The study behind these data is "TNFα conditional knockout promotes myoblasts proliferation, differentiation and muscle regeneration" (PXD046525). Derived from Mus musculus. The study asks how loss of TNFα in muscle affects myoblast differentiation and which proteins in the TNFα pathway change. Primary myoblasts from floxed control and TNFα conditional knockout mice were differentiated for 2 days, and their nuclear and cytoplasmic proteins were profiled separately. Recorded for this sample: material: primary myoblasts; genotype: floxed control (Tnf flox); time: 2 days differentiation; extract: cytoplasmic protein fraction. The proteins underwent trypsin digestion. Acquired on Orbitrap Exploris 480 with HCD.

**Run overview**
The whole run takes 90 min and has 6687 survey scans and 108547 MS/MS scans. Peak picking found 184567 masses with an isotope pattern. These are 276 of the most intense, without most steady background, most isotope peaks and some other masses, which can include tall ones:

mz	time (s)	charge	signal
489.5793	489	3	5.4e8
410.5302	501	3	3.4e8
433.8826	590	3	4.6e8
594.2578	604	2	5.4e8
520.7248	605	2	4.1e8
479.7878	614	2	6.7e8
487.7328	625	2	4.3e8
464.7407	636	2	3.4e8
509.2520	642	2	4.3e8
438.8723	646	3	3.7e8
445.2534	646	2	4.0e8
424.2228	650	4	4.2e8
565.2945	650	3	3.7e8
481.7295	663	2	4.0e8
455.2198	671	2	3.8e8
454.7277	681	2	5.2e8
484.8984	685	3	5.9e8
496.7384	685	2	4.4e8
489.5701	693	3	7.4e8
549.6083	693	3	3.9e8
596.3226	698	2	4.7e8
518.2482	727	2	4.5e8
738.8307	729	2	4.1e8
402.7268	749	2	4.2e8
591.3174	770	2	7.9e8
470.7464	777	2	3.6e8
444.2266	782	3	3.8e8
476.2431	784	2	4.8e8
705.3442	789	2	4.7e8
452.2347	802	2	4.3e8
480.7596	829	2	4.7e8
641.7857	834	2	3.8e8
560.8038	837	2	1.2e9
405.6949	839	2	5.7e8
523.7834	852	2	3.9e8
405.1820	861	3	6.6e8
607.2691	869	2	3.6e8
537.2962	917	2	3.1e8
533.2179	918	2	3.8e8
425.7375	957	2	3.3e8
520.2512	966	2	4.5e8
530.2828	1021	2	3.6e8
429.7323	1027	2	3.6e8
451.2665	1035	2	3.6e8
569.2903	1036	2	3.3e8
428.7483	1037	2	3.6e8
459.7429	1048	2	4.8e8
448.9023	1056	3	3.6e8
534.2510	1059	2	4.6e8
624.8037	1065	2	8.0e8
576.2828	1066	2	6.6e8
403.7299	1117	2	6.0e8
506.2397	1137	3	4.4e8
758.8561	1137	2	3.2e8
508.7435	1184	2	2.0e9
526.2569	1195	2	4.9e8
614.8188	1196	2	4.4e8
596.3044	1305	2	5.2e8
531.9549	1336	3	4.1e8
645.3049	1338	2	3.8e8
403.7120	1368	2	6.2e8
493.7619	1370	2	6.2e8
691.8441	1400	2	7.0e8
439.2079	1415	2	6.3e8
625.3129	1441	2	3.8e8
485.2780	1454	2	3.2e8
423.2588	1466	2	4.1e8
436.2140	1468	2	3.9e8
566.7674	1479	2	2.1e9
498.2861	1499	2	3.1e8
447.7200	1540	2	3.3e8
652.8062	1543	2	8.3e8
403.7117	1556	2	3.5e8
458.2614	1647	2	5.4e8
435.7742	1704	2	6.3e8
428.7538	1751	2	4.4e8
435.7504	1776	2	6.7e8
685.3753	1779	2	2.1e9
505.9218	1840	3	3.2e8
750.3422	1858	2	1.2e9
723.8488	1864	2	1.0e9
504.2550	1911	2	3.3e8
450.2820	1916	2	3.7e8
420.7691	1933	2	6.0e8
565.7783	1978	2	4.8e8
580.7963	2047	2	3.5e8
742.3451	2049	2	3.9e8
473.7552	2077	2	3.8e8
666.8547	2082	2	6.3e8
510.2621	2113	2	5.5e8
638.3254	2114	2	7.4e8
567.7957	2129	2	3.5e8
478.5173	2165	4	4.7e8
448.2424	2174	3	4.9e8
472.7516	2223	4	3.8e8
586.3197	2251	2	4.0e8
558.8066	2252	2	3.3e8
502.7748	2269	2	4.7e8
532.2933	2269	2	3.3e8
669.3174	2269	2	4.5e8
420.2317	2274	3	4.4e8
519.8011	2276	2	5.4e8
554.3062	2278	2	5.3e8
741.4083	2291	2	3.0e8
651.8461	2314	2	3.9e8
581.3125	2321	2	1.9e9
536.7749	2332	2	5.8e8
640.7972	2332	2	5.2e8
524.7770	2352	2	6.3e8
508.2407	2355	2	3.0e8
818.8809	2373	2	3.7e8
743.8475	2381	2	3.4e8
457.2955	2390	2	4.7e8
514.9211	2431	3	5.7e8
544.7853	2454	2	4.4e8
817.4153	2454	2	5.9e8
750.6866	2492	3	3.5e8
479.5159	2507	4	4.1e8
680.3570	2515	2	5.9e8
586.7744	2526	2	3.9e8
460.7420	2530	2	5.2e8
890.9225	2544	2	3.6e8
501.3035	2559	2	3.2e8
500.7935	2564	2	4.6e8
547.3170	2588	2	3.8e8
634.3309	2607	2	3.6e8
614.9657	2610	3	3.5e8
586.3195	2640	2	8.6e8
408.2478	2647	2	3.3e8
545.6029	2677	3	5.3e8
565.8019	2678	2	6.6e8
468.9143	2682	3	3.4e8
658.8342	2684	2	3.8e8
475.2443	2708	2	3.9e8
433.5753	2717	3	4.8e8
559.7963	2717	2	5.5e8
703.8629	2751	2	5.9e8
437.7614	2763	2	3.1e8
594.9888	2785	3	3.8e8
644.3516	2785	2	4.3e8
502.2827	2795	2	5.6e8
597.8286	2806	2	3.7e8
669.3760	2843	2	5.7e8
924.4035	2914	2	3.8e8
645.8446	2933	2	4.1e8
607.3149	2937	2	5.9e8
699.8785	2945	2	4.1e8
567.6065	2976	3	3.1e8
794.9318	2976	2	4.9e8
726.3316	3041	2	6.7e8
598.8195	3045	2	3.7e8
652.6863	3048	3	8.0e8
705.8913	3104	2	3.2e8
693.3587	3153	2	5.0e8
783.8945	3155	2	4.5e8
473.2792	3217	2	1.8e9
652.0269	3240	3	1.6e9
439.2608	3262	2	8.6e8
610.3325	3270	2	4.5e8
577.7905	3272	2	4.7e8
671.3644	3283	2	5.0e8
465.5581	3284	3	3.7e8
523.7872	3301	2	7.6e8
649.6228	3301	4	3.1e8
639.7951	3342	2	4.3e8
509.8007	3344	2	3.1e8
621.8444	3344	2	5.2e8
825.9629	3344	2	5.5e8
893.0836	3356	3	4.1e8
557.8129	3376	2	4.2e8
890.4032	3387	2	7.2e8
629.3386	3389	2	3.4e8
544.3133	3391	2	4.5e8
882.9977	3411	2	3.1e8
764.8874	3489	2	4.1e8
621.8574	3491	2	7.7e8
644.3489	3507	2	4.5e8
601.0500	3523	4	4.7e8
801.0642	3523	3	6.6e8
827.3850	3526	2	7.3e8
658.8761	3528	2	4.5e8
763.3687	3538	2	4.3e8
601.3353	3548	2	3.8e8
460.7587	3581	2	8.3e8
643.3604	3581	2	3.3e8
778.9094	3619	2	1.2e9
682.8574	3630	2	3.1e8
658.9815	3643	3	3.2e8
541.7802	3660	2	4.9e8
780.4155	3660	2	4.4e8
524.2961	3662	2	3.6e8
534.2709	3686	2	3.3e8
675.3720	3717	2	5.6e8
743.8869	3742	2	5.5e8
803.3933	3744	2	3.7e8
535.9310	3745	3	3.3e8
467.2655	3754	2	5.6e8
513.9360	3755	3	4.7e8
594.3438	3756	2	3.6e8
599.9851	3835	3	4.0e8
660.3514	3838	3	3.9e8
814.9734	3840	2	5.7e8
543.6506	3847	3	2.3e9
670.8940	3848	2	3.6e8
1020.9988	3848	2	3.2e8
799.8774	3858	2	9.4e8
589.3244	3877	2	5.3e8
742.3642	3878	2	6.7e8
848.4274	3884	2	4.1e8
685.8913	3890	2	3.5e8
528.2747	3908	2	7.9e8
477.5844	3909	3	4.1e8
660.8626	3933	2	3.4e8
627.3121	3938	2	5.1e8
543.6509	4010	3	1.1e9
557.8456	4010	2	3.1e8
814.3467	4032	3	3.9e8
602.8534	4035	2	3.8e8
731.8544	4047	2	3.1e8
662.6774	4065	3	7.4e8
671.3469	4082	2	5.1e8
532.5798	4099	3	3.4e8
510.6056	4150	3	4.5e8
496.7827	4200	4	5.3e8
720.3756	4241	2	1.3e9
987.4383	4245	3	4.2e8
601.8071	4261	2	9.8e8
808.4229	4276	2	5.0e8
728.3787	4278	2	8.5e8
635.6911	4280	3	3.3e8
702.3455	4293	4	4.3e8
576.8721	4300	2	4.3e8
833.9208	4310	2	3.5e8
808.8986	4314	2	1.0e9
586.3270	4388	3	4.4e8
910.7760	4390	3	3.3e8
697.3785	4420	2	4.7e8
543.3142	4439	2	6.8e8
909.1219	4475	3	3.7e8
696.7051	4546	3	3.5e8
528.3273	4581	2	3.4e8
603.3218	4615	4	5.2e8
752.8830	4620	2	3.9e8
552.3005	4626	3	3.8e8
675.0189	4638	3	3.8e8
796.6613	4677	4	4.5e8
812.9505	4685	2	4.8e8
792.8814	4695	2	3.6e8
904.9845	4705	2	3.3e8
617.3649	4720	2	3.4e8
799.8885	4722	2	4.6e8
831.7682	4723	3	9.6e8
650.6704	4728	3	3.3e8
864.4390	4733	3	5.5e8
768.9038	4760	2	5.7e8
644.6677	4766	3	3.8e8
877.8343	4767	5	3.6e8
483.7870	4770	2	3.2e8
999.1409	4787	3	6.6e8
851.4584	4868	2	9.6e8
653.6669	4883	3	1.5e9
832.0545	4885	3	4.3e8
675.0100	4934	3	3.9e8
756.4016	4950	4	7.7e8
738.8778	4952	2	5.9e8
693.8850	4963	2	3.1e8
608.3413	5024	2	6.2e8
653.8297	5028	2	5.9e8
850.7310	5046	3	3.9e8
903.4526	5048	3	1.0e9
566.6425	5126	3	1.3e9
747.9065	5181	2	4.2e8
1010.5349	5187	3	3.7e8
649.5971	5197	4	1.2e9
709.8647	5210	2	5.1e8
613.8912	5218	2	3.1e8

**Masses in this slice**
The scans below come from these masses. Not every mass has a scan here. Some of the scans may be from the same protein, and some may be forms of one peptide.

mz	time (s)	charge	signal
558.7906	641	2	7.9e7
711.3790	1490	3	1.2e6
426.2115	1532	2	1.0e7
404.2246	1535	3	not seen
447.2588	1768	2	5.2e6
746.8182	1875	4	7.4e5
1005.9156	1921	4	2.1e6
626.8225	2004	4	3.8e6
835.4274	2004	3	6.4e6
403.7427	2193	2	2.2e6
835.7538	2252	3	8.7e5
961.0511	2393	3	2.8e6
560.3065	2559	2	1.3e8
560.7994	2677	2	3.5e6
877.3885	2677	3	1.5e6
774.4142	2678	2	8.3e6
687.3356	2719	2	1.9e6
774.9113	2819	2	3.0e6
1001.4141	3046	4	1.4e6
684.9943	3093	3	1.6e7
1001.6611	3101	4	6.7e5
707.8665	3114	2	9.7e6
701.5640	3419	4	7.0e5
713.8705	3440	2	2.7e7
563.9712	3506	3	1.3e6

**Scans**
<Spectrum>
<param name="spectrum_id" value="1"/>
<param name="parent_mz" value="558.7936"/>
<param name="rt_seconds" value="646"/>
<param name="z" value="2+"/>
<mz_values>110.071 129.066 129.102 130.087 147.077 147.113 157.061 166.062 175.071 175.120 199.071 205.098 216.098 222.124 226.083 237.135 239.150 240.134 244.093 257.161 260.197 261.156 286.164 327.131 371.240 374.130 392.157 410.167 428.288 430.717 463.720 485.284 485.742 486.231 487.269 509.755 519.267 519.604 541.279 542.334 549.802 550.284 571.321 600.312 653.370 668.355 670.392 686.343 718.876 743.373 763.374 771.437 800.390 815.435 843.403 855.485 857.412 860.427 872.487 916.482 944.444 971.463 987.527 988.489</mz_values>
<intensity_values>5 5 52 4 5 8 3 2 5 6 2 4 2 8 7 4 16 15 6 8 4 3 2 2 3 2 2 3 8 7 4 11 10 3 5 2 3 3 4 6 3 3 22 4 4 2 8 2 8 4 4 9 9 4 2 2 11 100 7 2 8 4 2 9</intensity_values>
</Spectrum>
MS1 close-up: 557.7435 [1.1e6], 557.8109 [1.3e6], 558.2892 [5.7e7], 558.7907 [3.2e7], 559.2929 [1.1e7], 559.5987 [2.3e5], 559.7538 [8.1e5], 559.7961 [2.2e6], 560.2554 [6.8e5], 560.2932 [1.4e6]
Putative IDs:
1. KQPYDNPVR, probability 0.99
Source protein: Transmembrane 9 superfamily member 4 (Tm9sf4, Q8BH24)
Identified fragments:
175.120	y1
239.150	b2-18
240.134	b2-17
257.161	b2
327.131	int. DNP
371.240	y3
430.717	y7(2+)
485.284	y4
485.742	y8-18(2+)
486.231	y8-17(2+)
550.284	parent-17(2+)
600.312	y5
763.374	y6
843.403	b7
860.427	y7
971.463	y8-17
988.489	y8

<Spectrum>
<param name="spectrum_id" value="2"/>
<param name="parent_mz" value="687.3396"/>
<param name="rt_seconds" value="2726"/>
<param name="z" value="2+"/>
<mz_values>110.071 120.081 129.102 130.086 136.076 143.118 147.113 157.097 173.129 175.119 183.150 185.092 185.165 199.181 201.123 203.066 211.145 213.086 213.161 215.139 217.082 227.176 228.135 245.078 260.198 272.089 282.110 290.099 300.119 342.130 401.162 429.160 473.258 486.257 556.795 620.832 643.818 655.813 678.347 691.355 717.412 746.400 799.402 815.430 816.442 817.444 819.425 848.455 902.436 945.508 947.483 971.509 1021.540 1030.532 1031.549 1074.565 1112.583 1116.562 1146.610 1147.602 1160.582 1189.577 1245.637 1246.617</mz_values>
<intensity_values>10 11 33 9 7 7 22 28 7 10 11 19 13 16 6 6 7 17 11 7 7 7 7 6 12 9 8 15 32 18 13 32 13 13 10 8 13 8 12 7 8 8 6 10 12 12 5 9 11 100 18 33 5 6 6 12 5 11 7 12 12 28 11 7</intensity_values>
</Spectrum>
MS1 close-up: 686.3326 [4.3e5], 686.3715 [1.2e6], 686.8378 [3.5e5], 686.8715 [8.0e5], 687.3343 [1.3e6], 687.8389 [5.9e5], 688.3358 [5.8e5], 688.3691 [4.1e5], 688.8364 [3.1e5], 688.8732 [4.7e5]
Putative IDs:
1. SPDEPMTNLELK, probability 0.90
Source protein: Cysteine and histidine-rich domain-containing protein 1 (Chordc1, Q9D1P4)
Identified fragments:
129.102	y1-18
130.086	y1-17
147.113	y1
157.097	a2
185.092	b2
213.086	int. PD
217.082	int. DE-28
228.135	int. NL
245.078	int. DE
260.198	y2
282.110	b3-18
300.119	b3
342.130	int. PDE
429.160	b4
473.258	y8(2+)
643.818	y11(2+)
717.412	y6
848.455	y7
945.508	y8
1189.577	y10

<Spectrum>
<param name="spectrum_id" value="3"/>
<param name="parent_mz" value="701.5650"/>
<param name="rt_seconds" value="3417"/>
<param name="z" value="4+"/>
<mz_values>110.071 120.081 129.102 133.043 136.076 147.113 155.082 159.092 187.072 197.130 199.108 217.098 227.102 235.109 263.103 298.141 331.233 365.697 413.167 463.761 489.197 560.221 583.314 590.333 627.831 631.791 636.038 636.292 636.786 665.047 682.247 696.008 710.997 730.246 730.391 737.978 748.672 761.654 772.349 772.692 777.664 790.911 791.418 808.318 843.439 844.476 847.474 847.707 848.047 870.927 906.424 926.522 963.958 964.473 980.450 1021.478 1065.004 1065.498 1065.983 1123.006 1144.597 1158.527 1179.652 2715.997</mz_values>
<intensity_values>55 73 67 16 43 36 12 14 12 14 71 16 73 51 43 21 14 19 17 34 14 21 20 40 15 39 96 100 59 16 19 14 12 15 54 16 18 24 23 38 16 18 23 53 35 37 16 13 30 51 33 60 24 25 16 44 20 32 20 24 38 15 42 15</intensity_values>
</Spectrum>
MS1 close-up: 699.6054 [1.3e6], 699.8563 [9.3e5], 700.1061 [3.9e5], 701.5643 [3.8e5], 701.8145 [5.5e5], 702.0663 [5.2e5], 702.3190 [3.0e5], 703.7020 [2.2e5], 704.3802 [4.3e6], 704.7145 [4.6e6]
Putative IDs:
1. FDPEAN(+0.98)SDDAC(+57.02)TYHPGVPVFHDALK, probability 0.80
2. FDPEANSDDAC(+57.02)TYHPGVPVFHDALK at M+1, probability 0.10
Source protein: Cysteine and histidine-rich domain-containing protein 1 (Chordc1, Q9D1P4)
Identified fragments (top candidate):
110.071	H immonium
120.081	F immonium
129.102	y1-18
133.043	C(cam) immonium
136.076	Y immonium
147.113	y1
235.109	a2
263.103	b2
298.141	int. PEA
331.233	y3
365.697	y6(2+)
413.167	int. DPEA
463.761	y8(2+)
489.197	b4
583.314	y5
590.333	y11(2+)
636.038	y23(4+)
636.292	y23(4+) 13C
730.391	y6
748.672	y20(3+)
772.349	y21(3+)
790.911	y14(2+)
791.418	y14(2+) 13C
847.707	y23(3+)
848.047	y23(3+) 13C
870.927	y15(2+)
926.522	y8
963.958	y17(2+)
1021.478	y18(2+)
1065.004	y19(2+)
1065.498	y19(2+) 13C
1179.652	y11

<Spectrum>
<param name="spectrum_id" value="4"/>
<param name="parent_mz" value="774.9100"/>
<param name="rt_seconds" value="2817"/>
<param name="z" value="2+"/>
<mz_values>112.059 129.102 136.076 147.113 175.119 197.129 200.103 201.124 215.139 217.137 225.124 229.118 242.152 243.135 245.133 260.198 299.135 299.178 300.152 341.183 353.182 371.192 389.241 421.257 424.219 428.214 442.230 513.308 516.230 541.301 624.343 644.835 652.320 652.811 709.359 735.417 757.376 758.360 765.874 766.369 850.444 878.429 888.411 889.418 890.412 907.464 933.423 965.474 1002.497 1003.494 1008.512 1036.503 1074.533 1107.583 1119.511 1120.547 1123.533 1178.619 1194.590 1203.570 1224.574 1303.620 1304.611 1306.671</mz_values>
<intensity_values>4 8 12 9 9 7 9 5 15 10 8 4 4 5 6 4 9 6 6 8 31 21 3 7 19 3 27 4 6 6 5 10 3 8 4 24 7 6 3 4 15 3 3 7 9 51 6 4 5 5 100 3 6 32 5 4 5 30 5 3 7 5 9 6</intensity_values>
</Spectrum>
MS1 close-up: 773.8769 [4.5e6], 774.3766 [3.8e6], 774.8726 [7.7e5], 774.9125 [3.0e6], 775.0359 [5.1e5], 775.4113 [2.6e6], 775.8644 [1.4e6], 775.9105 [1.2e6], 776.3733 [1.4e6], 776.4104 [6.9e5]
Putative IDs:
1. EIQAVTGN(+0.98)SQVFVR, probability 0.90
Source protein: Retinol dehydrogenase 11 (Rdh11, Q9QYF1)
Identified fragments:
175.119	y1
200.103	int. QA
201.124	int. VT
215.139	a2
225.124	b2-18
242.152	int. IQ
243.135	b2
353.182	b3-18
371.192	b3
421.257	y3
424.219	b4-18
442.230	b4
513.308	a5
541.301	b5
624.343	b6-18
644.835	y12-18(2+)
735.417	y6
850.444	y7
907.464	y8
1008.512	y9
1107.583	y10
1178.619	y11
1306.671	y12

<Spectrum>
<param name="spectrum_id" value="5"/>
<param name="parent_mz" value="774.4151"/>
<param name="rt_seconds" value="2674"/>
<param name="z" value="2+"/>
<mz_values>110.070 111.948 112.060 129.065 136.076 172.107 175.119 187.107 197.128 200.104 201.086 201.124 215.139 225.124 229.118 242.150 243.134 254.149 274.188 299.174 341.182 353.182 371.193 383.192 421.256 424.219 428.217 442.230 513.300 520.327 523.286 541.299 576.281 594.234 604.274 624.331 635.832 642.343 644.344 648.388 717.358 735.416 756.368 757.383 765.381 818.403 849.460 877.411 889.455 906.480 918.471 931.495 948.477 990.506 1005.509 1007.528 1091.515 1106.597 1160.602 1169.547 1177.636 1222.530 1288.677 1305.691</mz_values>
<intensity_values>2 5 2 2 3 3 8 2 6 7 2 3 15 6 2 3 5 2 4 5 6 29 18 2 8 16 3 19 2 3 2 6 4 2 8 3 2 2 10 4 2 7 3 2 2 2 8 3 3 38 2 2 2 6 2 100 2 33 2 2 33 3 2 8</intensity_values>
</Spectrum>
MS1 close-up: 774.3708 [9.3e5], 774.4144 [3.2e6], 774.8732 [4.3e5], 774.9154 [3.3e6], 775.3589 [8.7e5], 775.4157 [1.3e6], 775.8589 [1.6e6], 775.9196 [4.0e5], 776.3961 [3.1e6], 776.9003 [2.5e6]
Against scan 4, the neutral mass is about 0.99 Da lighter. The peaks in common include scan 4's b2, b3, b4, b5, y1, y3 and y6. Moved by the same mass: scan 4's y7 to 849.460, y8 to 906.480, y9 to 1007.528, y10 to 1106.597, y11 to 1177.636.
Putative IDs:
1. EIQAVTGNSQVFVR, probability 0.99
Source protein: Retinol dehydrogenase 11 (Rdh11, Q9QYF1)
Identified fragments:
172.107	int. QA-28
175.119	y1
200.104	int. QA
201.124	int. VT
215.139	a2
225.124	b2-18
242.150	int. IQ
243.134	b2
274.188	y2
299.174	int. QAV
353.182	b3-18
371.193	b3
421.256	y3
424.219	b4-18
442.230	b4
513.300	a5
520.327	y4
523.286	b5-18
541.299	b5
624.331	b6-18
642.343	b6
644.344	y12-18(2+)
648.388	y5
735.416	y6
849.460	y7
889.455	y8-17
906.480	y8
990.506	y9-17
1007.528	y9
1106.597	y10
1160.602	y11-17
1177.636	y11
1288.677	y12-17
1305.691	y12

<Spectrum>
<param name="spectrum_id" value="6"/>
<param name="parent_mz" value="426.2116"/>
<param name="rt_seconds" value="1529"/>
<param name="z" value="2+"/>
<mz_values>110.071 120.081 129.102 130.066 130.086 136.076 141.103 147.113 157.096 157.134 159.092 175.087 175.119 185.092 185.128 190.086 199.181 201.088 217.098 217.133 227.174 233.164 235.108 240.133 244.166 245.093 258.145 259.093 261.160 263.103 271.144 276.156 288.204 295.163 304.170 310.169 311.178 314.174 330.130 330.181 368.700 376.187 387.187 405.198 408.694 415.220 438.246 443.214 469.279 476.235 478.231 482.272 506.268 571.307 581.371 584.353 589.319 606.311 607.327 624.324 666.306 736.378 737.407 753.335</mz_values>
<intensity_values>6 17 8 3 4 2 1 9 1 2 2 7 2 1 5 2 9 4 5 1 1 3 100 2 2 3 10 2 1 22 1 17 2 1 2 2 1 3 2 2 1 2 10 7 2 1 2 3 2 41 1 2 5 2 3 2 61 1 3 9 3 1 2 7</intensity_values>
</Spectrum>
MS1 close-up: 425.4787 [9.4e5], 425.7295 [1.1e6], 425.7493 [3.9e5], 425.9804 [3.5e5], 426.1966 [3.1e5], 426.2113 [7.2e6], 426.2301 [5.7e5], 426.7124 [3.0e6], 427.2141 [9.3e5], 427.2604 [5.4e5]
Putative IDs:
1. DFLAEEK, probability 0.99
Source protein: Retinol dehydrogenase 11 (Rdh11, Q9QYF1)
Identified fragments:
120.081	F immonium
129.102	y1-18
130.086	y1-17
147.113	y1
157.134	int. LA-28
185.128	int. LA
201.088	int. AE
233.164	int. FL-28
235.108	a2
245.093	b2-18
258.145	y2-18
259.093	int. EE
261.160	int. FL
263.103	b2
276.156	y2
295.163	y5(2+)
314.174	int. LAE
330.130	int. AEE
368.700	y6(2+)
376.187	b3
387.187	y3-18
405.198	y3
443.214	int. LAEE
476.235	y4
571.307	y5-18
589.319	y5

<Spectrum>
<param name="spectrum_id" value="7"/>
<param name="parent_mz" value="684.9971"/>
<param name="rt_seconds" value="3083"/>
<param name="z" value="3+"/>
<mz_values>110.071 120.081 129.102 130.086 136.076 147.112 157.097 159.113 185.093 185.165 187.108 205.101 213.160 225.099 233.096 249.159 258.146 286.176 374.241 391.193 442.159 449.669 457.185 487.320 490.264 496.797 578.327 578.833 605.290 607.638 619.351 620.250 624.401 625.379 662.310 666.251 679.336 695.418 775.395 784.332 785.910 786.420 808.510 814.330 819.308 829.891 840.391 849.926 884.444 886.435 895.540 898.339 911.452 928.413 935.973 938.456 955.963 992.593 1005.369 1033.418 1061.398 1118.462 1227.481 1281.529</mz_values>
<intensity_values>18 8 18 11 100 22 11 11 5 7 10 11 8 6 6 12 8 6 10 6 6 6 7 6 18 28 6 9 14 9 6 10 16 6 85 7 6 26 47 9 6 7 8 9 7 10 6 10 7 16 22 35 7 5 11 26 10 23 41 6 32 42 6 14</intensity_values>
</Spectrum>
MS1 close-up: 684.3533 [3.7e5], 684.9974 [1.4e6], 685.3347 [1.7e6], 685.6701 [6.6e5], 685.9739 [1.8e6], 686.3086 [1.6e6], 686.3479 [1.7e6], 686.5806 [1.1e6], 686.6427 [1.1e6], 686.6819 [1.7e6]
Putative IDs:
1. TMSHYYDYPSIAHLVQK, probability 0.90
Source protein: Integrin beta-1 (Itgb1, P09055)
Identified fragments:
110.071	H immonium
129.102	y1-18
130.086	y1-17
136.076	Y immonium
147.112	y1
157.097	int. PS-28
185.093	int. PS
185.165	int. LV-28
205.101	a2
213.160	int. LV
225.099	int. SH
233.096	b2
258.146	y2-17
374.241	y3
442.159	int. YYD
449.669	b7(2+)
457.185	b4
487.320	y4
496.797	y9(2+)
578.327	y10(2+)
607.638	y15(3+)
619.351	int. PSIAHL
620.250	b5
679.336	parent-17(3+)
695.418	y6
808.510	y7
840.391	b14(2+)
895.540	y8
898.339	b7
992.593	y9
1061.398	b8
1227.481	b10-18

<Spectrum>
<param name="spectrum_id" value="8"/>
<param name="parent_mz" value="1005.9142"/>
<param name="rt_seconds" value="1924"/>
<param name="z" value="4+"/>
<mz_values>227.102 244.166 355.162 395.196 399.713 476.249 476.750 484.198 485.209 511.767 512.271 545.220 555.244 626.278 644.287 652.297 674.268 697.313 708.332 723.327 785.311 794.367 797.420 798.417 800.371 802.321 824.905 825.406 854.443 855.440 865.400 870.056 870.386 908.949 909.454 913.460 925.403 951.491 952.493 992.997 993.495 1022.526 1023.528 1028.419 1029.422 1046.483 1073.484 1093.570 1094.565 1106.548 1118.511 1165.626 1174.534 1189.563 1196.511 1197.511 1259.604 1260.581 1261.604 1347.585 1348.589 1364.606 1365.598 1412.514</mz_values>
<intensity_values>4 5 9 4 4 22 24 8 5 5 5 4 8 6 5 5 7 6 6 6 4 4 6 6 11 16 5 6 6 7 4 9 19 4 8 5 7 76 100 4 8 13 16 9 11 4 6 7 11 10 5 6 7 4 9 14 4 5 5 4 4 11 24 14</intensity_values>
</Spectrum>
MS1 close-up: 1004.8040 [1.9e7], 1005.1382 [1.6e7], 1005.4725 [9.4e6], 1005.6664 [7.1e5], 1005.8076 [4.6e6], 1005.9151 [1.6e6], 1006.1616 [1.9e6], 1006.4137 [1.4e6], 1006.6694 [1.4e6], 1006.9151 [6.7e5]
Putative IDs:
1. GIC(+57.02)EC(+57.02)GAC(+57.02)KC(+57.02)TDPKFQGPTC(+57.02)ETC(+57.02)Q(+0.98)TC(+57.02)LGVC(+57.02)AEHK, probability 0.30
2. GIC(+57.02)EC(+57.02)GAC(+57.02)KC(+57.02)TDPKFQGPTC(+57.02)ETC(+57.02)QTC(+57.02)LGVC(+57.02)AEHK at M+1, probability 0.15
3. GIC(+57.02)EC(+57.02)GAC(+57.02)KC(+57.02)TDPKFQ(+0.98)GPTC(+57.02)ETC(+57.02)QTC(+57.02)LGVC(+57.02)AEHK, probability 0.10
4. none of these, probability 0.45
Source protein: Integrin beta-1 (Itgb1, P09055), if the peptide is right
Identified fragments (top candidate):
626.278	y5-18
644.287	y5
652.297	y11(2+)
800.371	y7
870.386	y22(3+)
913.460	y8
1073.484	y9
1174.534	y10
1412.514	b12

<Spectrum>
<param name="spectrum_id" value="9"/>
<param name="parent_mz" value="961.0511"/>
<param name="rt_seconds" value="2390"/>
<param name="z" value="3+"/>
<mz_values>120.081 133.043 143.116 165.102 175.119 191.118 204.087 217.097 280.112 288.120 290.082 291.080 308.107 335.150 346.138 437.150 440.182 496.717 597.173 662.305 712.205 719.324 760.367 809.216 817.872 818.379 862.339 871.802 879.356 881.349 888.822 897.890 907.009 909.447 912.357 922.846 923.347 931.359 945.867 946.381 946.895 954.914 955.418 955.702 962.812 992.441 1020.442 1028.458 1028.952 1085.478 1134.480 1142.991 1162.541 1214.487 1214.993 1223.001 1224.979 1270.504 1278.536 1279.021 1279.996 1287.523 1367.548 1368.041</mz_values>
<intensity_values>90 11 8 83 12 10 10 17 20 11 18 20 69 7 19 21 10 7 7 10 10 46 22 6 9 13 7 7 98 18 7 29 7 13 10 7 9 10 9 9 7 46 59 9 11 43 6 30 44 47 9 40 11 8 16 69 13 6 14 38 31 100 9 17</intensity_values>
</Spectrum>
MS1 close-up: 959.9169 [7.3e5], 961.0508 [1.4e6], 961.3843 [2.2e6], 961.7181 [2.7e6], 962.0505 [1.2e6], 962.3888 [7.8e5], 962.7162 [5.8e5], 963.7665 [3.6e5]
Putative IDs:
1. FC(+57.02)EC(+57.02)DNFNC(+57.02)DRSNGLIC(+57.02)GGNGVC(+57.02)R, probability 0.99
Source protein: Integrin beta-1 (Itgb1, P09055)
Identified fragments:
120.081	F immonium
133.043	C(cam) immonium
175.119	y1
280.112	a2
290.082	int. C(+57.02)E
308.107	b2
335.150	y2
437.150	b3
440.182	y8(2+)
496.717	y9(2+)
597.173	b4
662.305	y6
712.205	b5
719.324	y7
760.367	y14(2+)
809.216	b6-17
817.872	y15(2+)
818.379	y15(2+) 13C
862.339	y8-17
879.356	y8
888.822	b14(2+)
897.890	y16(2+)
954.914	y17(2+)
955.418	y17(2+) 13C
992.441	y9
1028.458	y18(2+)
1028.952	y18(2+) 13C
1085.478	y19(2+)
1134.480	y20-17(2+)
1142.991	y20(2+)
1162.541	y11
1214.487	y21-17(2+)
1214.993	y21-17(2+) 13C
1223.001	y21(2+)
1278.536	y22-18(2+)
1279.021	y22-17(2+)
1287.523	y22(2+)
1367.548	y23(2+)
1368.041	y23(2+) 13C

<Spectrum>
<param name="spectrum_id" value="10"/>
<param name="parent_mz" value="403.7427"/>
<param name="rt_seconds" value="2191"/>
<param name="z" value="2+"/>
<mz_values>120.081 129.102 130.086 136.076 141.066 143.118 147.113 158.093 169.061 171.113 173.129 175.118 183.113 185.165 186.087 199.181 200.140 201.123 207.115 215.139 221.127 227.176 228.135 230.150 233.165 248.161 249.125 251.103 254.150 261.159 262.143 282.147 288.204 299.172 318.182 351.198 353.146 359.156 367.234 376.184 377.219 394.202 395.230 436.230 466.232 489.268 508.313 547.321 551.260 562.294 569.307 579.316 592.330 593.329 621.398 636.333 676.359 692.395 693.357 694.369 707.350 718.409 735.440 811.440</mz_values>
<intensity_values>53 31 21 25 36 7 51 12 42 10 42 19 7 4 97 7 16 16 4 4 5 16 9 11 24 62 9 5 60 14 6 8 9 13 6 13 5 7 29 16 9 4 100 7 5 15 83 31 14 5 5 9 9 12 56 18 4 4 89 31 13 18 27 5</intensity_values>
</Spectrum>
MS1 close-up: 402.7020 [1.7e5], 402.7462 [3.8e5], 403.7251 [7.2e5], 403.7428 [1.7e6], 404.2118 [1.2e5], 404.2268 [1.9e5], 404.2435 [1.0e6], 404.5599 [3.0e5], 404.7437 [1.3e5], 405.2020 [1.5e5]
Putative IDs:
1. ANILFTK, probability 0.99
Source protein: Retinol dehydrogenase 11 (Rdh11, Q9QYF1)
Identified fragments:
120.081	F immonium
129.102	y1-18
130.086	y1-17
147.113	y1
158.093	a2
169.061	b2-17
186.087	b2
199.181	int. IL-28
200.140	int. NI-28
221.127	int. FT-28
227.176	int. IL
228.135	int. NI
230.150	y2-18
233.165	int. LF-28
248.161	y2
249.125	int. FT
261.159	int. LF
282.147	b3-17
299.172	b3
377.219	y3-18
395.230	y3
508.313	y4
621.398	y5
718.409	y6-17
735.440	y6

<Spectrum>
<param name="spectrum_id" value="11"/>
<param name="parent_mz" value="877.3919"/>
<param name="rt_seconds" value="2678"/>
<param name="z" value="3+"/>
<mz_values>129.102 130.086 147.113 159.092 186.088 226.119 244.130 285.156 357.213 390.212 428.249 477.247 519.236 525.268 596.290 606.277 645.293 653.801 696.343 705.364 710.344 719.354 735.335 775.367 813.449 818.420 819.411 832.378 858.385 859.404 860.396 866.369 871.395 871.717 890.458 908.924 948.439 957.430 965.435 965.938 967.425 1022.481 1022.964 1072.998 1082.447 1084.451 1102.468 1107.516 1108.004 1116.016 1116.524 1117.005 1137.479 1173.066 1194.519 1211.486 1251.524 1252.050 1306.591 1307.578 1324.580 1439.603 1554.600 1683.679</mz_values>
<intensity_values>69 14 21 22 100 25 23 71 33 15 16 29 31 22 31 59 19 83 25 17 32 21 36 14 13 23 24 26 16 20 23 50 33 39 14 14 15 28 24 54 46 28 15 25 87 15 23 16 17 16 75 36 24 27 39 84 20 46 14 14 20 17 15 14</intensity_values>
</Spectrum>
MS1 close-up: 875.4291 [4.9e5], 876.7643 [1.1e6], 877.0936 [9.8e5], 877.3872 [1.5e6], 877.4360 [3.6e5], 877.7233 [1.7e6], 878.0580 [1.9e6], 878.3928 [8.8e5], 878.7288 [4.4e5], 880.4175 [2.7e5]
Putative IDs:
1. KDIANYNKEDDIEDTMEESGWK, probability 0.99
Source protein: Transmembrane 9 superfamily member 4 (Tm9sf4, Q8BH24)
Identified fragments:
129.102	y1-18
130.086	y1-17
147.113	y1
159.092	W immonium
186.088	int. AN
226.119	b2-18
244.130	b2
357.213	b3
390.212	y3
428.249	b4
477.247	y4
525.268	b5-17
596.290	b10(2+)
606.277	y5
645.293	b11-17(2+)
653.801	b11(2+)
705.364	b6
710.344	b12(2+)
735.335	y6
819.411	b7
832.378	b14(2+)
866.369	y7
871.395	parent-18(3+)
871.717	parent-17(3+)
948.439	b16(2+)
967.425	y8
1082.447	y9
1137.479	y19(2+)
1211.486	y10
1251.524	y21(2+)
1306.591	b11
1324.580	y11
1439.603	y12
1554.600	y13
1683.679	y14

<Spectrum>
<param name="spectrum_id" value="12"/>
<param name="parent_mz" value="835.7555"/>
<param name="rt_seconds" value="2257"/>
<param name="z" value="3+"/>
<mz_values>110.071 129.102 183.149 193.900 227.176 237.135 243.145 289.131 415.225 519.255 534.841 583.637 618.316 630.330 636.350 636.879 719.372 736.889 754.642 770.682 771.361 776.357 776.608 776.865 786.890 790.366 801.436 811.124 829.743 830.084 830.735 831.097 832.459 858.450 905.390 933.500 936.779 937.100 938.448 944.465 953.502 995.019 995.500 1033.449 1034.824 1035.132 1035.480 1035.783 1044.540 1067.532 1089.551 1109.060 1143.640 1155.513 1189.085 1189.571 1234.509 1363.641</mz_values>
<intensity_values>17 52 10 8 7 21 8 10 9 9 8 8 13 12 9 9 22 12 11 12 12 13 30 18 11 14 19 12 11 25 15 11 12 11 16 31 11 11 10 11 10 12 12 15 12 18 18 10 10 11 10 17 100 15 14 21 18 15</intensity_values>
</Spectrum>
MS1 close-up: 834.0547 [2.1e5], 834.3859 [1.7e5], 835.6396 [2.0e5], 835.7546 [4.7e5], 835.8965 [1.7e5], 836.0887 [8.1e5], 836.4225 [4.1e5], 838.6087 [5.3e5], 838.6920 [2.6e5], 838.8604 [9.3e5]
Putative IDs:
1. KC(+57.02)EVLC(+57.02)N(+0.98)QSNKPITLTVEQSR, probability 0.95
Source protein: Transmembrane 9 superfamily member 4 (Tm9sf4, Q8BH24)
Identified fragments:
243.145	int. NK
289.131	b2
519.255	y4
618.316	y5
630.330	b5
719.372	y6
786.890	b13(2+)
790.366	b6
829.743	parent-18(3+)
830.084	parent-17(3+)
832.459	y7
858.450	y15(2+)
905.390	b7
933.500	y8
938.448	y16(2+)
944.465	b16(2+)
995.019	y17(2+)
1033.449	b8
1044.540	y18(2+)
1109.060	y19(2+)
1143.640	y10
1189.085	y20(2+)
1234.509	b10

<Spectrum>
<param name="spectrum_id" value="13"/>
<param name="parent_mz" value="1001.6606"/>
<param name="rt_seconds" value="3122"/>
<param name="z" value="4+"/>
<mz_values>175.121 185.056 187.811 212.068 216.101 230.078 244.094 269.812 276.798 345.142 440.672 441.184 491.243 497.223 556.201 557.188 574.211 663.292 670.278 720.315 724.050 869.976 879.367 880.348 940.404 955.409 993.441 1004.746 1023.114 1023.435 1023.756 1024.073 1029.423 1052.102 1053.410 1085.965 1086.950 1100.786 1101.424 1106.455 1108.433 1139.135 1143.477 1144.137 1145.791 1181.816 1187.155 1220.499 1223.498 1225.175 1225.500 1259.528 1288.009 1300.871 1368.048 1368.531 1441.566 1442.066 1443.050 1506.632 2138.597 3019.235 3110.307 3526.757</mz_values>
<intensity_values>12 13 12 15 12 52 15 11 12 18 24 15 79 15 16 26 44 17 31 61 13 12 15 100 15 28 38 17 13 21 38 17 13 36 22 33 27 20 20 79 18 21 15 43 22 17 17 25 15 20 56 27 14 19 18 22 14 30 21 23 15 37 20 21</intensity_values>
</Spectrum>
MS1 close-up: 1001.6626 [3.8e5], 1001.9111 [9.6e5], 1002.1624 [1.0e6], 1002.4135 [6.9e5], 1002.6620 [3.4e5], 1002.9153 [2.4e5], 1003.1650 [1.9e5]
Putative IDs:
1. DNTNEIYSGKFC(+57.02)EC(+57.02)DNFNC(+57.02)DRSNGLIC(+57.02)GGN(+0.98)GVC(+57.02)R, probability 0.98
Source protein: Integrin beta-1 (Itgb1, P09055)
Identified fragments:
175.121	y1
212.068	b2-18
216.101	int. NT
230.078	b2
244.094	int. NE
345.142	int. TNE
440.672	y8(2+)
491.243	y4
497.223	y9(2+)
556.201	b5-18
557.188	b5-17
574.211	b5
663.292	y6
670.278	b6-17
720.315	y7
880.348	y8
955.409	y17(2+)
993.441	y9
1052.102	y27(3+)
1085.965	y19(2+)
1106.455	y28(3+)
1143.477	y20(2+)
1144.137	y29(3+)
1187.155	y30(3+)
1223.498	y21(2+)
1225.175	y31(3+)
1225.500	y31(3+) 13C
1288.009	y22(2+)
1368.048	y23(2+)
1441.566	y24(2+)
1442.066	y24(2+) 13C

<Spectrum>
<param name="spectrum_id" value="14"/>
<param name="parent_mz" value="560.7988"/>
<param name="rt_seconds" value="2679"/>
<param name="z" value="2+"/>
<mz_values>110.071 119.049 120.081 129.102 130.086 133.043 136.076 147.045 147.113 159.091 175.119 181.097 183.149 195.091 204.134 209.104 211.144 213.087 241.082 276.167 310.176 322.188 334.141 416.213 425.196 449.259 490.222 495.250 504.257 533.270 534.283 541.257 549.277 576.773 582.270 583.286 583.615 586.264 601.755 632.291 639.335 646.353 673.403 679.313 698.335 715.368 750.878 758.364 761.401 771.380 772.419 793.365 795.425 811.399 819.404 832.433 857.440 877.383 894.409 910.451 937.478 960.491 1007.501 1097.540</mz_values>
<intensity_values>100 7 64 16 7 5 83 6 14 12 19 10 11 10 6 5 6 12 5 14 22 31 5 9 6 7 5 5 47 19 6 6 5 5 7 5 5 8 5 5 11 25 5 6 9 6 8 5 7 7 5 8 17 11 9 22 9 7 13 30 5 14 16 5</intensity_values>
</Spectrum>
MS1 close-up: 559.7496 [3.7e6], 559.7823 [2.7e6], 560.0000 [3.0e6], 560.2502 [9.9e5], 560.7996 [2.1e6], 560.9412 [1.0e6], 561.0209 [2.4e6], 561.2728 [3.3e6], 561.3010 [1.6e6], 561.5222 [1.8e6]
Putative IDs:
1. LPDGVTIN(+0.98)YK, probability 0.98
Source protein: Integrin beta-1 (Itgb1, P09055)
Identified fragments:
129.102	y1-18
130.086	y1-17
136.076	Y immonium
147.113	y1
183.149	a2
211.144	b2
310.176	y2
495.250	y9-18(2+)
504.257	y9(2+)
639.335	y5
795.425	y7
910.451	y8
1007.501	y9

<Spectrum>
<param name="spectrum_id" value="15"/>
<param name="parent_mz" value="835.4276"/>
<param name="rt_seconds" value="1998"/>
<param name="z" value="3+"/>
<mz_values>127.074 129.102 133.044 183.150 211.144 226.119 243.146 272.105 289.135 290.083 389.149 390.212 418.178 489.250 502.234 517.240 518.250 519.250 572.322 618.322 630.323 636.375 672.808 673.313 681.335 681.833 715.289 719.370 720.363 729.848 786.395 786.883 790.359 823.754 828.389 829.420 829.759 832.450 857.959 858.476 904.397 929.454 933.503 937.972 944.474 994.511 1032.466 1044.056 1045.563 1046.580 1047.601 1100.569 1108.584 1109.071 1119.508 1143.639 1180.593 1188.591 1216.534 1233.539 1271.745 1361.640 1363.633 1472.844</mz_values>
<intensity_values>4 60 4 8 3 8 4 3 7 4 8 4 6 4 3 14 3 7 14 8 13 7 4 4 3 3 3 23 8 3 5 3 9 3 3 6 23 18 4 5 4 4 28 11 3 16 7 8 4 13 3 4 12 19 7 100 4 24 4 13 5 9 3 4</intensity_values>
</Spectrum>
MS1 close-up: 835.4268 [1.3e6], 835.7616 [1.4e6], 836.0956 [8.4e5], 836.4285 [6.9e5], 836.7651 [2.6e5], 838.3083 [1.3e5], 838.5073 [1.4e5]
Relative to scan 12, the neutral mass is about 0.98 Da lighter. Recurring here: that scan's b5, b6, y4, y5, y6, y7, y8 and y10. Shifted by that mass, divided by the ion's charge: scan 12's b7 to 904.397, b8 to 1032.466, b10 to 1233.539, b13(2+) to 786.395, y15(2+) to 857.959.
Putative IDs:
1. KC(+57.02)EVLC(+57.02)NQSNKPITLTVEQSR, probability 0.99
Source protein: Transmembrane 9 superfamily member 4 (Tm9sf4, Q8BH24)
Identified fragments:
133.044	C(cam) immonium
183.150	int. PI-28
211.144	int. PI
243.146	int. NK
272.105	b2-17
289.135	b2
290.083	int. C(+57.02)E
389.149	int. C(+57.02)EV
390.212	y3
418.178	b3
489.250	a4
502.234	y4-17
517.240	b4
519.250	y4
572.322	y10(2+)
618.322	y5
630.323	b5
636.375	y11(2+)
672.808	b11-17(2+)
673.313	b11-17(2+) 13C
719.370	y6
729.848	b12(2+)
786.395	b13(2+)
790.359	b6
828.389	b14-17(2+)
829.420	parent-18(3+)
829.759	parent-17(3+)
832.450	y7
857.959	y15(2+)
904.397	b7
929.454	y16-17(2+)
933.503	y8
937.972	y16(2+)
994.511	y17(2+)
1032.466	b8
1044.056	y18(2+)
1046.580	y9
1108.584	y19(2+)
1119.508	b9
1143.639	y10
1188.591	y20(2+)
1233.539	b10
1271.745	y11
1361.640	b11

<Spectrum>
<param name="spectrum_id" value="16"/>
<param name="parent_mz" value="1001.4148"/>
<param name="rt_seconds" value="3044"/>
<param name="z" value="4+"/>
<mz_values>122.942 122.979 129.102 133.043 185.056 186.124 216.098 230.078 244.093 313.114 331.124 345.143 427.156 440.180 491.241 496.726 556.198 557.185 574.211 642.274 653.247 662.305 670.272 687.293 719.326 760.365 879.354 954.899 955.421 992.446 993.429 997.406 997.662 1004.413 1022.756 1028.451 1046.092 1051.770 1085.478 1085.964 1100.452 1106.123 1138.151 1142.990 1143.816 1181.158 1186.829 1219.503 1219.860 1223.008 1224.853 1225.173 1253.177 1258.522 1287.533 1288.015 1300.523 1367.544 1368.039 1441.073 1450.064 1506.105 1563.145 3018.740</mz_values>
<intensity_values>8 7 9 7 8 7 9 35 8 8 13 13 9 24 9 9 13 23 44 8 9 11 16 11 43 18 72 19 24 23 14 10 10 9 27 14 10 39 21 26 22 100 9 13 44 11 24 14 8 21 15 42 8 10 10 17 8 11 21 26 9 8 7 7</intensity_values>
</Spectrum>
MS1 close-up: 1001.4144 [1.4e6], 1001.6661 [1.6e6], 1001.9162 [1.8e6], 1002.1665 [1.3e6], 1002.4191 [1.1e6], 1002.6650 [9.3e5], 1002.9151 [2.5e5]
Relative to scan 13, this peptide measures about 0.98 Da lighter. Recurring here: scan 13's b2, b5 and y4. Shifted by that mass, divided by the ion's charge: scan 13's y6 to 662.305, y7 to 719.326, y8 to 879.354, y8(2+) to 440.180, y9 to 992.446.
Putative IDs:
1. DNTNEIYSGKFC(+57.02)EC(+57.02)DNFNC(+57.02)DRSNGLIC(+57.02)GGNGVC(+57.02)R, probability 0.99
Source protein: Integrin beta-1 (Itgb1, P09055)
Identified fragments:
133.043	C(cam) immonium
186.124	int. GK
216.098	int. NT
230.078	b2
244.093	int. NE
313.114	b3-18
331.124	b3
345.143	int. TNE
427.156	b4-18
440.180	y8(2+)
491.241	y4
496.726	y9(2+)
556.198	b5-18
557.185	b5-17
574.211	b5
662.305	y6
670.272	b6-17
687.293	b6
719.326	y7
760.365	y14(2+)
879.354	y8
954.899	y17(2+)
992.446	y9
1004.413	b25(3+)
1022.756	y26(3+)
1028.451	y18(2+)
1051.770	y27(3+)
1085.478	y19(2+)
1106.123	y28(3+)
1142.990	y20(2+)
1143.816	y29(3+)
1186.829	y30(3+)
1223.008	y21(2+)
1224.853	y31(3+)
1258.522	y32(3+)
1287.533	y22(2+)
1367.544	y23(2+)
1368.039	y23(2+) 13C
1441.073	y24(2+)
1506.105	b25(2+)

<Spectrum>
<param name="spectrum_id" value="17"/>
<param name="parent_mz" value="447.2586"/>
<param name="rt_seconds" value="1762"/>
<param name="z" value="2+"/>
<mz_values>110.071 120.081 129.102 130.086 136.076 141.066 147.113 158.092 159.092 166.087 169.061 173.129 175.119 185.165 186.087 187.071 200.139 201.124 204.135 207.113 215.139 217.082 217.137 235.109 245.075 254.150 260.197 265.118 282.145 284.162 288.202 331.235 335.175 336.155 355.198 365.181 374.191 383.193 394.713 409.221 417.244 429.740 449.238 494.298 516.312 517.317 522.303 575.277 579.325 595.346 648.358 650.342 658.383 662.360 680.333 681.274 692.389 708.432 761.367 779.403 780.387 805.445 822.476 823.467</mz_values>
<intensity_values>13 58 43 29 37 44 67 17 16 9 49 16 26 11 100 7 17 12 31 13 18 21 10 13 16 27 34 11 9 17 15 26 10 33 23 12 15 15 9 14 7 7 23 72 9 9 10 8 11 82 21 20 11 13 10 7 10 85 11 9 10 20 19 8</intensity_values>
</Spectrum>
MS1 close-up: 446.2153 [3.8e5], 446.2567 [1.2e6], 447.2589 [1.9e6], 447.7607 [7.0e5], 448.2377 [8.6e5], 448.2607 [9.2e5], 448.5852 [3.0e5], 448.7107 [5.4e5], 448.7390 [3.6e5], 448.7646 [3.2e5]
Putative IDs:
1. ANLTYAIK, probability 0.99
Source protein: Translation initiation factor eIF2B subunit alpha (Eif2b1, Q99LC8)
Identified fragments:
129.102	y1-18
130.086	y1-17
136.076	Y immonium
147.113	y1
158.092	a2
169.061	b2-17
186.087	b2
207.113	int. YA-28
215.139	int. LT
235.109	int. YA
260.197	y2
265.118	int. TY
282.145	b3-17
331.235	y3
336.155	int. TYA
383.193	b4-17
449.238	int. LTYA
494.298	y4
595.346	y5
708.432	y6
805.445	y7-17
822.476	y7

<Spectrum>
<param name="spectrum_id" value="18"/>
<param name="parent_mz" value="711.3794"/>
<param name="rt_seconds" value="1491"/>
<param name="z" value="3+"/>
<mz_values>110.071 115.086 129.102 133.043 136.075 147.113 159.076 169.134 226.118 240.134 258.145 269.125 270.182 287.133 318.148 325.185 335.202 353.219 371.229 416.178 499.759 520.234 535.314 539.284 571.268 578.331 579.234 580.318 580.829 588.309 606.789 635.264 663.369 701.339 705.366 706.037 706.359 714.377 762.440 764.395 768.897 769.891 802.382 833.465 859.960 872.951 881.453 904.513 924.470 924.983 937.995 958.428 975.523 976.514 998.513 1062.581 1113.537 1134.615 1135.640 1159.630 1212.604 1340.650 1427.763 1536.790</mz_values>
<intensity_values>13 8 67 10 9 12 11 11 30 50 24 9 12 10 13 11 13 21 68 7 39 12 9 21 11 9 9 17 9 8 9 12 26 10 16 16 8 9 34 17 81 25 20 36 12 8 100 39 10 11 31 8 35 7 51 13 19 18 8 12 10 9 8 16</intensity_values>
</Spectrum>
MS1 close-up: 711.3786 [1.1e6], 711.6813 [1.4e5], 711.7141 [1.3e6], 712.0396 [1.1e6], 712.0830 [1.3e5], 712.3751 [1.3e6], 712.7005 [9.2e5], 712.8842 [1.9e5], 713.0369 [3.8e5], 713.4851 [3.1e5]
Putative IDs:
1. EKLPQPVQVDPVTHC(+57.02)KEK, probability 0.99
Source protein: Integrin beta-1 (Itgb1, P09055)
Identified fragments:
110.071	H immonium
129.102	y1-18
133.043	C(cam) immonium
147.113	y1
226.118	int. PQ
240.134	b2-18
258.145	b2
325.185	int. QPV
353.219	b3-18
371.229	b3
499.759	y8(2+)
539.284	int. PVQVD
578.331	b5-18
701.339	y5
768.897	y13(2+)
802.382	y6
881.453	y15(2+)
937.995	y16(2+)
998.513	y8
1113.537	y9
1134.615	b10
1212.604	y10
1536.790	y13
Probably mixed in: TGQEYKPGNPSAAAVQTVSTK (3+), giving b2 159.076, b3 287.133, b4 416.178, y6 663.369, y7 762.440, y9 904.513, y11 1062.581, y12 1159.630

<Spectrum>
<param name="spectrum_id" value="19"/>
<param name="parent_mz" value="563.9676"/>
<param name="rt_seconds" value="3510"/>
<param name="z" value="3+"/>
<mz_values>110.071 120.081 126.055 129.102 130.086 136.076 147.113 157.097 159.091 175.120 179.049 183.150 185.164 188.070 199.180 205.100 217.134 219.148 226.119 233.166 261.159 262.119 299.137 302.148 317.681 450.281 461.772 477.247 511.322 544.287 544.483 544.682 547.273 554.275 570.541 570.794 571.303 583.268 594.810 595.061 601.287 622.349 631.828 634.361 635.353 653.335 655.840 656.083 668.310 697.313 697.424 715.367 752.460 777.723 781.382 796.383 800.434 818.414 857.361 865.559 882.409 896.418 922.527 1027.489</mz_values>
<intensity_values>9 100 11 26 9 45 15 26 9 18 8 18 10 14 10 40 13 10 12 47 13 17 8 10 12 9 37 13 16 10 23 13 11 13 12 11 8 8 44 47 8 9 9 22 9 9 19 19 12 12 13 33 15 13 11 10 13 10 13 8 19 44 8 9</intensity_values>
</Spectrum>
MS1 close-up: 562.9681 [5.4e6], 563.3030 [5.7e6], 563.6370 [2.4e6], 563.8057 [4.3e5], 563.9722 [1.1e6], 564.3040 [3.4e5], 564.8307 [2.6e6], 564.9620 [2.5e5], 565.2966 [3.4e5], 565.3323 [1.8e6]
Putative IDs:
1. LFPLNQEDVPDKFK, probability 0.60
2. none of these, probability 0.40
Source protein: Translation initiation factor eIF2B subunit alpha (Eif2b1, Q99LC8), if the peptide is right
Identified fragments:
120.081	F immonium
129.102	y1-18
130.086	y1-17
147.113	y1
233.166	a2
261.159	b2
317.681	y5(2+)
477.247	y12(3+)
634.361	y5
697.313	int. PLNQED
715.367	y12(2+)

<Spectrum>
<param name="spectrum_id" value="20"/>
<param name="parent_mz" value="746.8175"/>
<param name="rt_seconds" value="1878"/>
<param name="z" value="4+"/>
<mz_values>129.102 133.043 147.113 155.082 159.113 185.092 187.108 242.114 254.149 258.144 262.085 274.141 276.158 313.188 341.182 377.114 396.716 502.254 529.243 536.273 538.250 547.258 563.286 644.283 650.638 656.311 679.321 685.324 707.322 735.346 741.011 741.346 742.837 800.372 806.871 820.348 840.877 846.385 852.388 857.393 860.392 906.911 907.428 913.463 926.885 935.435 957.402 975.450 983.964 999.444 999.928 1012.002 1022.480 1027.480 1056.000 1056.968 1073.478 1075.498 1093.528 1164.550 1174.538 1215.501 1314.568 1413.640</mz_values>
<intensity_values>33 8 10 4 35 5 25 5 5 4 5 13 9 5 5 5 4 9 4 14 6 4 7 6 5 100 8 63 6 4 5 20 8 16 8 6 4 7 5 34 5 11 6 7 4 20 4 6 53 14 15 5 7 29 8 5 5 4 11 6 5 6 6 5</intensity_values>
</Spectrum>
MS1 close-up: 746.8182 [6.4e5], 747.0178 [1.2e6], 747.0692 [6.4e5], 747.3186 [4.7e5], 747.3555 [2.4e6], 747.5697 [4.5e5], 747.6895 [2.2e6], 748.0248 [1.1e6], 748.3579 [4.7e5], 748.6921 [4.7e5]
Putative IDs:
1. C(+57.02)TDPKFQGPTC(+57.02)ETC(+57.02)QTC(+57.02)LGVC(+57.02)AEHK, probability 0.90
Source protein: Integrin beta-1 (Itgb1, P09055)
Identified fragments:
129.102	y1-18
133.043	a1
147.113	y1
262.085	b2
377.114	b3
644.283	y5
800.372	y7
913.463	y8
926.885	y15(2+)
1073.478	y9
1174.538	y10
Probably mixed in: SVSPGVTQAVVEEHC(+57.02)ASPEEK (3+), giving b2 187.108, b3 274.141, y2 276.158, y4 502.254, y7 820.348, y10 1215.501, y11 1314.568, y12 1413.640

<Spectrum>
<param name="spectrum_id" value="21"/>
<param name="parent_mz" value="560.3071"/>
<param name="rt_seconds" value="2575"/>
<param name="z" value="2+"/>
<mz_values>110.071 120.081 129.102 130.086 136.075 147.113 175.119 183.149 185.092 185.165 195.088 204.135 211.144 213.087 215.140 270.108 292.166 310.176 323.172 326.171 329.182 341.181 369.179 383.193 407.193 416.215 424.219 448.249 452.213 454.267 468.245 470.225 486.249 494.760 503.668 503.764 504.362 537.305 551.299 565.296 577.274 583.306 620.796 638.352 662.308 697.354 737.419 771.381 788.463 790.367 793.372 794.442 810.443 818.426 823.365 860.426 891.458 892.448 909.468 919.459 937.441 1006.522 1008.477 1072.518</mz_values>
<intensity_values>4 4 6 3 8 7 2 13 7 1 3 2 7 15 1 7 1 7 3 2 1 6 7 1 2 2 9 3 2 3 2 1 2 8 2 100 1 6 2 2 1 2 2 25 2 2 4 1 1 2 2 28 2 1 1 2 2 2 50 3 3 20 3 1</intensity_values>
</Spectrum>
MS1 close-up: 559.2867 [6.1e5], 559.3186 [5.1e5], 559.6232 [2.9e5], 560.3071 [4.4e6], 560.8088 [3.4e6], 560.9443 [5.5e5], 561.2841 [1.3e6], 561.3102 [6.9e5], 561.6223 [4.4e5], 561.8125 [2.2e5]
Against scan 14, the neutral mass is about 0.98 Da lighter. Recurring here: that scan's b2, y1 and y2. Moved by the same mass, divided by the ion's charge: that scan's y5 to 638.352, y7 to 794.442, y8 to 909.468, y9 to 1006.522, y9(2+) to 503.764.
Putative IDs:
1. LPDGVTINYK, probability 0.99
Source protein: Integrin beta-1 (Itgb1, P09055)
Identified fragments:
129.102	y1-18
130.086	y1-17
136.075	Y immonium
147.113	y1
183.149	a2
185.092	int. PD-28
211.144	b2
213.087	int. PD
215.140	int. TI
270.108	int. PDG
292.166	y2-18
310.176	y2
326.171	b3
329.182	int. TIN
369.179	int. PDGV
383.193	b4
407.193	y3-17
424.219	y3
470.225	int. PDGVT
494.760	y9-18(2+)
503.764	y9(2+)
537.305	y4
551.299	parent-18(2+)
565.296	b6-18
583.306	b6
638.352	y5
737.419	y6
794.442	y7
810.443	b8
891.458	y8-18
892.448	y8-17
909.468	y8
1006.522	y9

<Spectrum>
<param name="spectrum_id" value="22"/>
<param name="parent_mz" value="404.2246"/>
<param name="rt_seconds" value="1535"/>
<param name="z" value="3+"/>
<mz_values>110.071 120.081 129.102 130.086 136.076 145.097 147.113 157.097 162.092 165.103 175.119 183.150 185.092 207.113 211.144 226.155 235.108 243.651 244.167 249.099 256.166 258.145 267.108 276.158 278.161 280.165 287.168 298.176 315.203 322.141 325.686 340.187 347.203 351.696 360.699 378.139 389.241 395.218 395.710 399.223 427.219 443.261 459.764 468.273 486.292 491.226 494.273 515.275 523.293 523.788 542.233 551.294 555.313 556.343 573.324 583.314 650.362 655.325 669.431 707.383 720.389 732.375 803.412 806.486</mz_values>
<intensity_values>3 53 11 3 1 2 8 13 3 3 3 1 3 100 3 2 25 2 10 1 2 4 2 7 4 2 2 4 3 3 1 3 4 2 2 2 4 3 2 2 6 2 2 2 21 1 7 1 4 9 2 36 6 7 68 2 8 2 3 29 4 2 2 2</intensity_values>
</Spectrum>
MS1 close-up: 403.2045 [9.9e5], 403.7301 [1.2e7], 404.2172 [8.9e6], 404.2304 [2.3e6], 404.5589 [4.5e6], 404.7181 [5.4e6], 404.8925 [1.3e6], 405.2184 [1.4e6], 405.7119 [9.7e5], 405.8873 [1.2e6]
Putative IDs:
1. FQEHIIQAPK, probability 0.99
Source protein: Cysteine and histidine-rich domain-containing protein 1 (Chordc1, Q9D1P4)
Identified fragments:
110.071	H immonium
120.081	F immonium
129.102	y1-18
130.086	y1-17
147.113	y1
226.155	y2-18
244.167	y2
298.176	y3-17
315.203	y3
443.261	y4
459.764	y8-17(2+)
468.273	y8(2+)
523.293	y9-18(2+)
523.788	y9-17(2+)
542.233	b4
556.343	y5
655.325	b5
669.431	y6
806.486	y7

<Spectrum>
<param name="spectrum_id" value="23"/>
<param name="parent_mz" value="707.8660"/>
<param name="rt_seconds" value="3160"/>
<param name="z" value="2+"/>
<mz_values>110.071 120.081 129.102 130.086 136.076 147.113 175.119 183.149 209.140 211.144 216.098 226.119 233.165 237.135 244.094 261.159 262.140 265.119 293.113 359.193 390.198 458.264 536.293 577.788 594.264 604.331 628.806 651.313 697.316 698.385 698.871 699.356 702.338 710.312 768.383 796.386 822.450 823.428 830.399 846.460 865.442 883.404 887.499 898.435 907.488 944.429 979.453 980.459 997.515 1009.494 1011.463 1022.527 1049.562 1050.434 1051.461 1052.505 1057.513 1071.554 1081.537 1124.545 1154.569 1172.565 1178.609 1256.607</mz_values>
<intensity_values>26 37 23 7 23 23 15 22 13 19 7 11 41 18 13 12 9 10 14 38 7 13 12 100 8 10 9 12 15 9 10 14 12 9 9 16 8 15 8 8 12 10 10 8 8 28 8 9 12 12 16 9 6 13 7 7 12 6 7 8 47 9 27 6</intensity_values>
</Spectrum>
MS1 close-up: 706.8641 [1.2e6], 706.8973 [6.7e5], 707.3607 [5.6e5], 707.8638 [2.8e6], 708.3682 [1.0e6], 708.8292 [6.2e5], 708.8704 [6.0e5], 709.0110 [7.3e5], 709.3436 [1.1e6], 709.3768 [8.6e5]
Putative IDs:
1. LFPLNQEDVPDK, probability 0.99
Source protein: Translation initiation factor eIF2B subunit alpha (Eif2b1, Q99LC8)
Identified fragments:
120.081	F immonium
129.102	y1-18
130.086	y1-17
147.113	y1
183.149	int. PL-28
211.144	int. PL
233.165	a2
261.159	b2
262.140	y2
359.193	y3
458.264	y4
577.788	y10(2+)
651.313	y11(2+)
697.316	int. PLNQED
698.871	parent-18(2+)
699.356	parent-17(2+)
702.338	y6
830.399	y7
944.429	y8
1057.513	y9
1154.569	y10

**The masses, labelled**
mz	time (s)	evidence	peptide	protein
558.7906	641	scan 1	KQPYDNPVR	Tm9sf4
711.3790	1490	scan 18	EKLPQPVQVDPVTHC(+57.02)KEK	Itgb1
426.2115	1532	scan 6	DFLAEEK	Rdh11
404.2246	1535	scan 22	FQEHIIQAPK	Chordc1
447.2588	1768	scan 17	ANLTYAIK	Eif2b1
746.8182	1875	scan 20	C(+57.02)TDPKFQGPTC(+57.02)ETC(+57.02)QTC(+57.02)LGVC(+57.02)AEHK	Itgb1
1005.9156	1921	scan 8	GIC(+57.02)EC(+57.02)GAC(+57.02)KC(+57.02)TDPKFQGPTC(+57.02)ETC(+57.02)Q(+0.98)TC(+57.02)LGVC(+57.02)AEHK (only a guess)	Itgb1, if the peptide is right
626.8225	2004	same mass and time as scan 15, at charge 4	KC(+57.02)EVLC(+57.02)NQSNKPITLTVEQSR	Tm9sf4
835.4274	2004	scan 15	KC(+57.02)EVLC(+57.02)NQSNKPITLTVEQSR	Tm9sf4
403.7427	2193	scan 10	ANILFTK	Rdh11
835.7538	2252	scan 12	KC(+57.02)EVLC(+57.02)N(+0.98)QSNKPITLTVEQSR	Tm9sf4
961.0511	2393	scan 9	FC(+57.02)EC(+57.02)DNFNC(+57.02)DRSNGLIC(+57.02)GGNGVC(+57.02)R	Itgb1
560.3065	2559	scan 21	LPDGVTINYK	Itgb1
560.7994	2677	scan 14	LPDGVTIN(+0.98)YK	Itgb1
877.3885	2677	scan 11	KDIANYNKEDDIEDTMEESGWK	Tm9sf4
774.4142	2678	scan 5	EIQAVTGNSQVFVR	Rdh11
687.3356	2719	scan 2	SPDEPMTNLELK	Chordc1
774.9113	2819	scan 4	EIQAVTGN(+0.98)SQVFVR	Rdh11
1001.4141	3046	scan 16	DNTNEIYSGKFC(+57.02)EC(+57.02)DNFNC(+57.02)DRSNGLIC(+57.02)GGNGVC(+57.02)R	Itgb1
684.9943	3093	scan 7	TMSHYYDYPSIAHLVQK	Itgb1
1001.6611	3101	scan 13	DNTNEIYSGKFC(+57.02)EC(+57.02)DNFNC(+57.02)DRSNGLIC(+57.02)GGN(+0.98)GVC(+57.02)R	Itgb1
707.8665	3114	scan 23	LFPLNQEDVPDK	Eif2b1
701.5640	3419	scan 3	FDPEAN(+0.98)SDDAC(+57.02)TYHPGVPVFHDALK (uncertain)	Chordc1
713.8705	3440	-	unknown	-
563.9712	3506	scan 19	LFPLNQEDVPDKFK (uncertain)	Eif2b1, if the peptide is right

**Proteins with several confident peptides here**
- Scans 1, 11, 12 and 15: 3 peptides of Transmembrane 9 superfamily member 4 (Tm9sf4, Q8BH24). These scans cover residues 99-119, 308-329 and 475-483 of its 643 residues.
- Scans 2, 3 and 22: 3 peptides of Cysteine and histidine-rich domain-containing protein 1 (Chordc1, Q9D1P4). These scans cover residues 14-38, 92-101 and 110-121 of its 331 residues.
- Scans 4, 5, 6 and 10: 3 peptides of Retinol dehydrogenase 11 (Rdh11, Q9QYF1). These scans cover residues 81-94, 110-116 and 205-211 of its 316 residues.
- Scans 7, 9, 13, 14, 16, 18, 20 and 21: 6 peptides of Integrin beta-1 (Itgb1, P09055). These scans cover residues 309-325, 389-398, 542-575, 620-644 and 677-694 of its 798 residues. Scan 8 may belong here too.
- Scans 17 and 23: 2 peptides of Translation initiation factor eIF2B subunit alpha (Eif2b1, Q99LC8). These scans cover residues 47-54 and 238-249 of its 305 residues. Scan 19 may belong here too.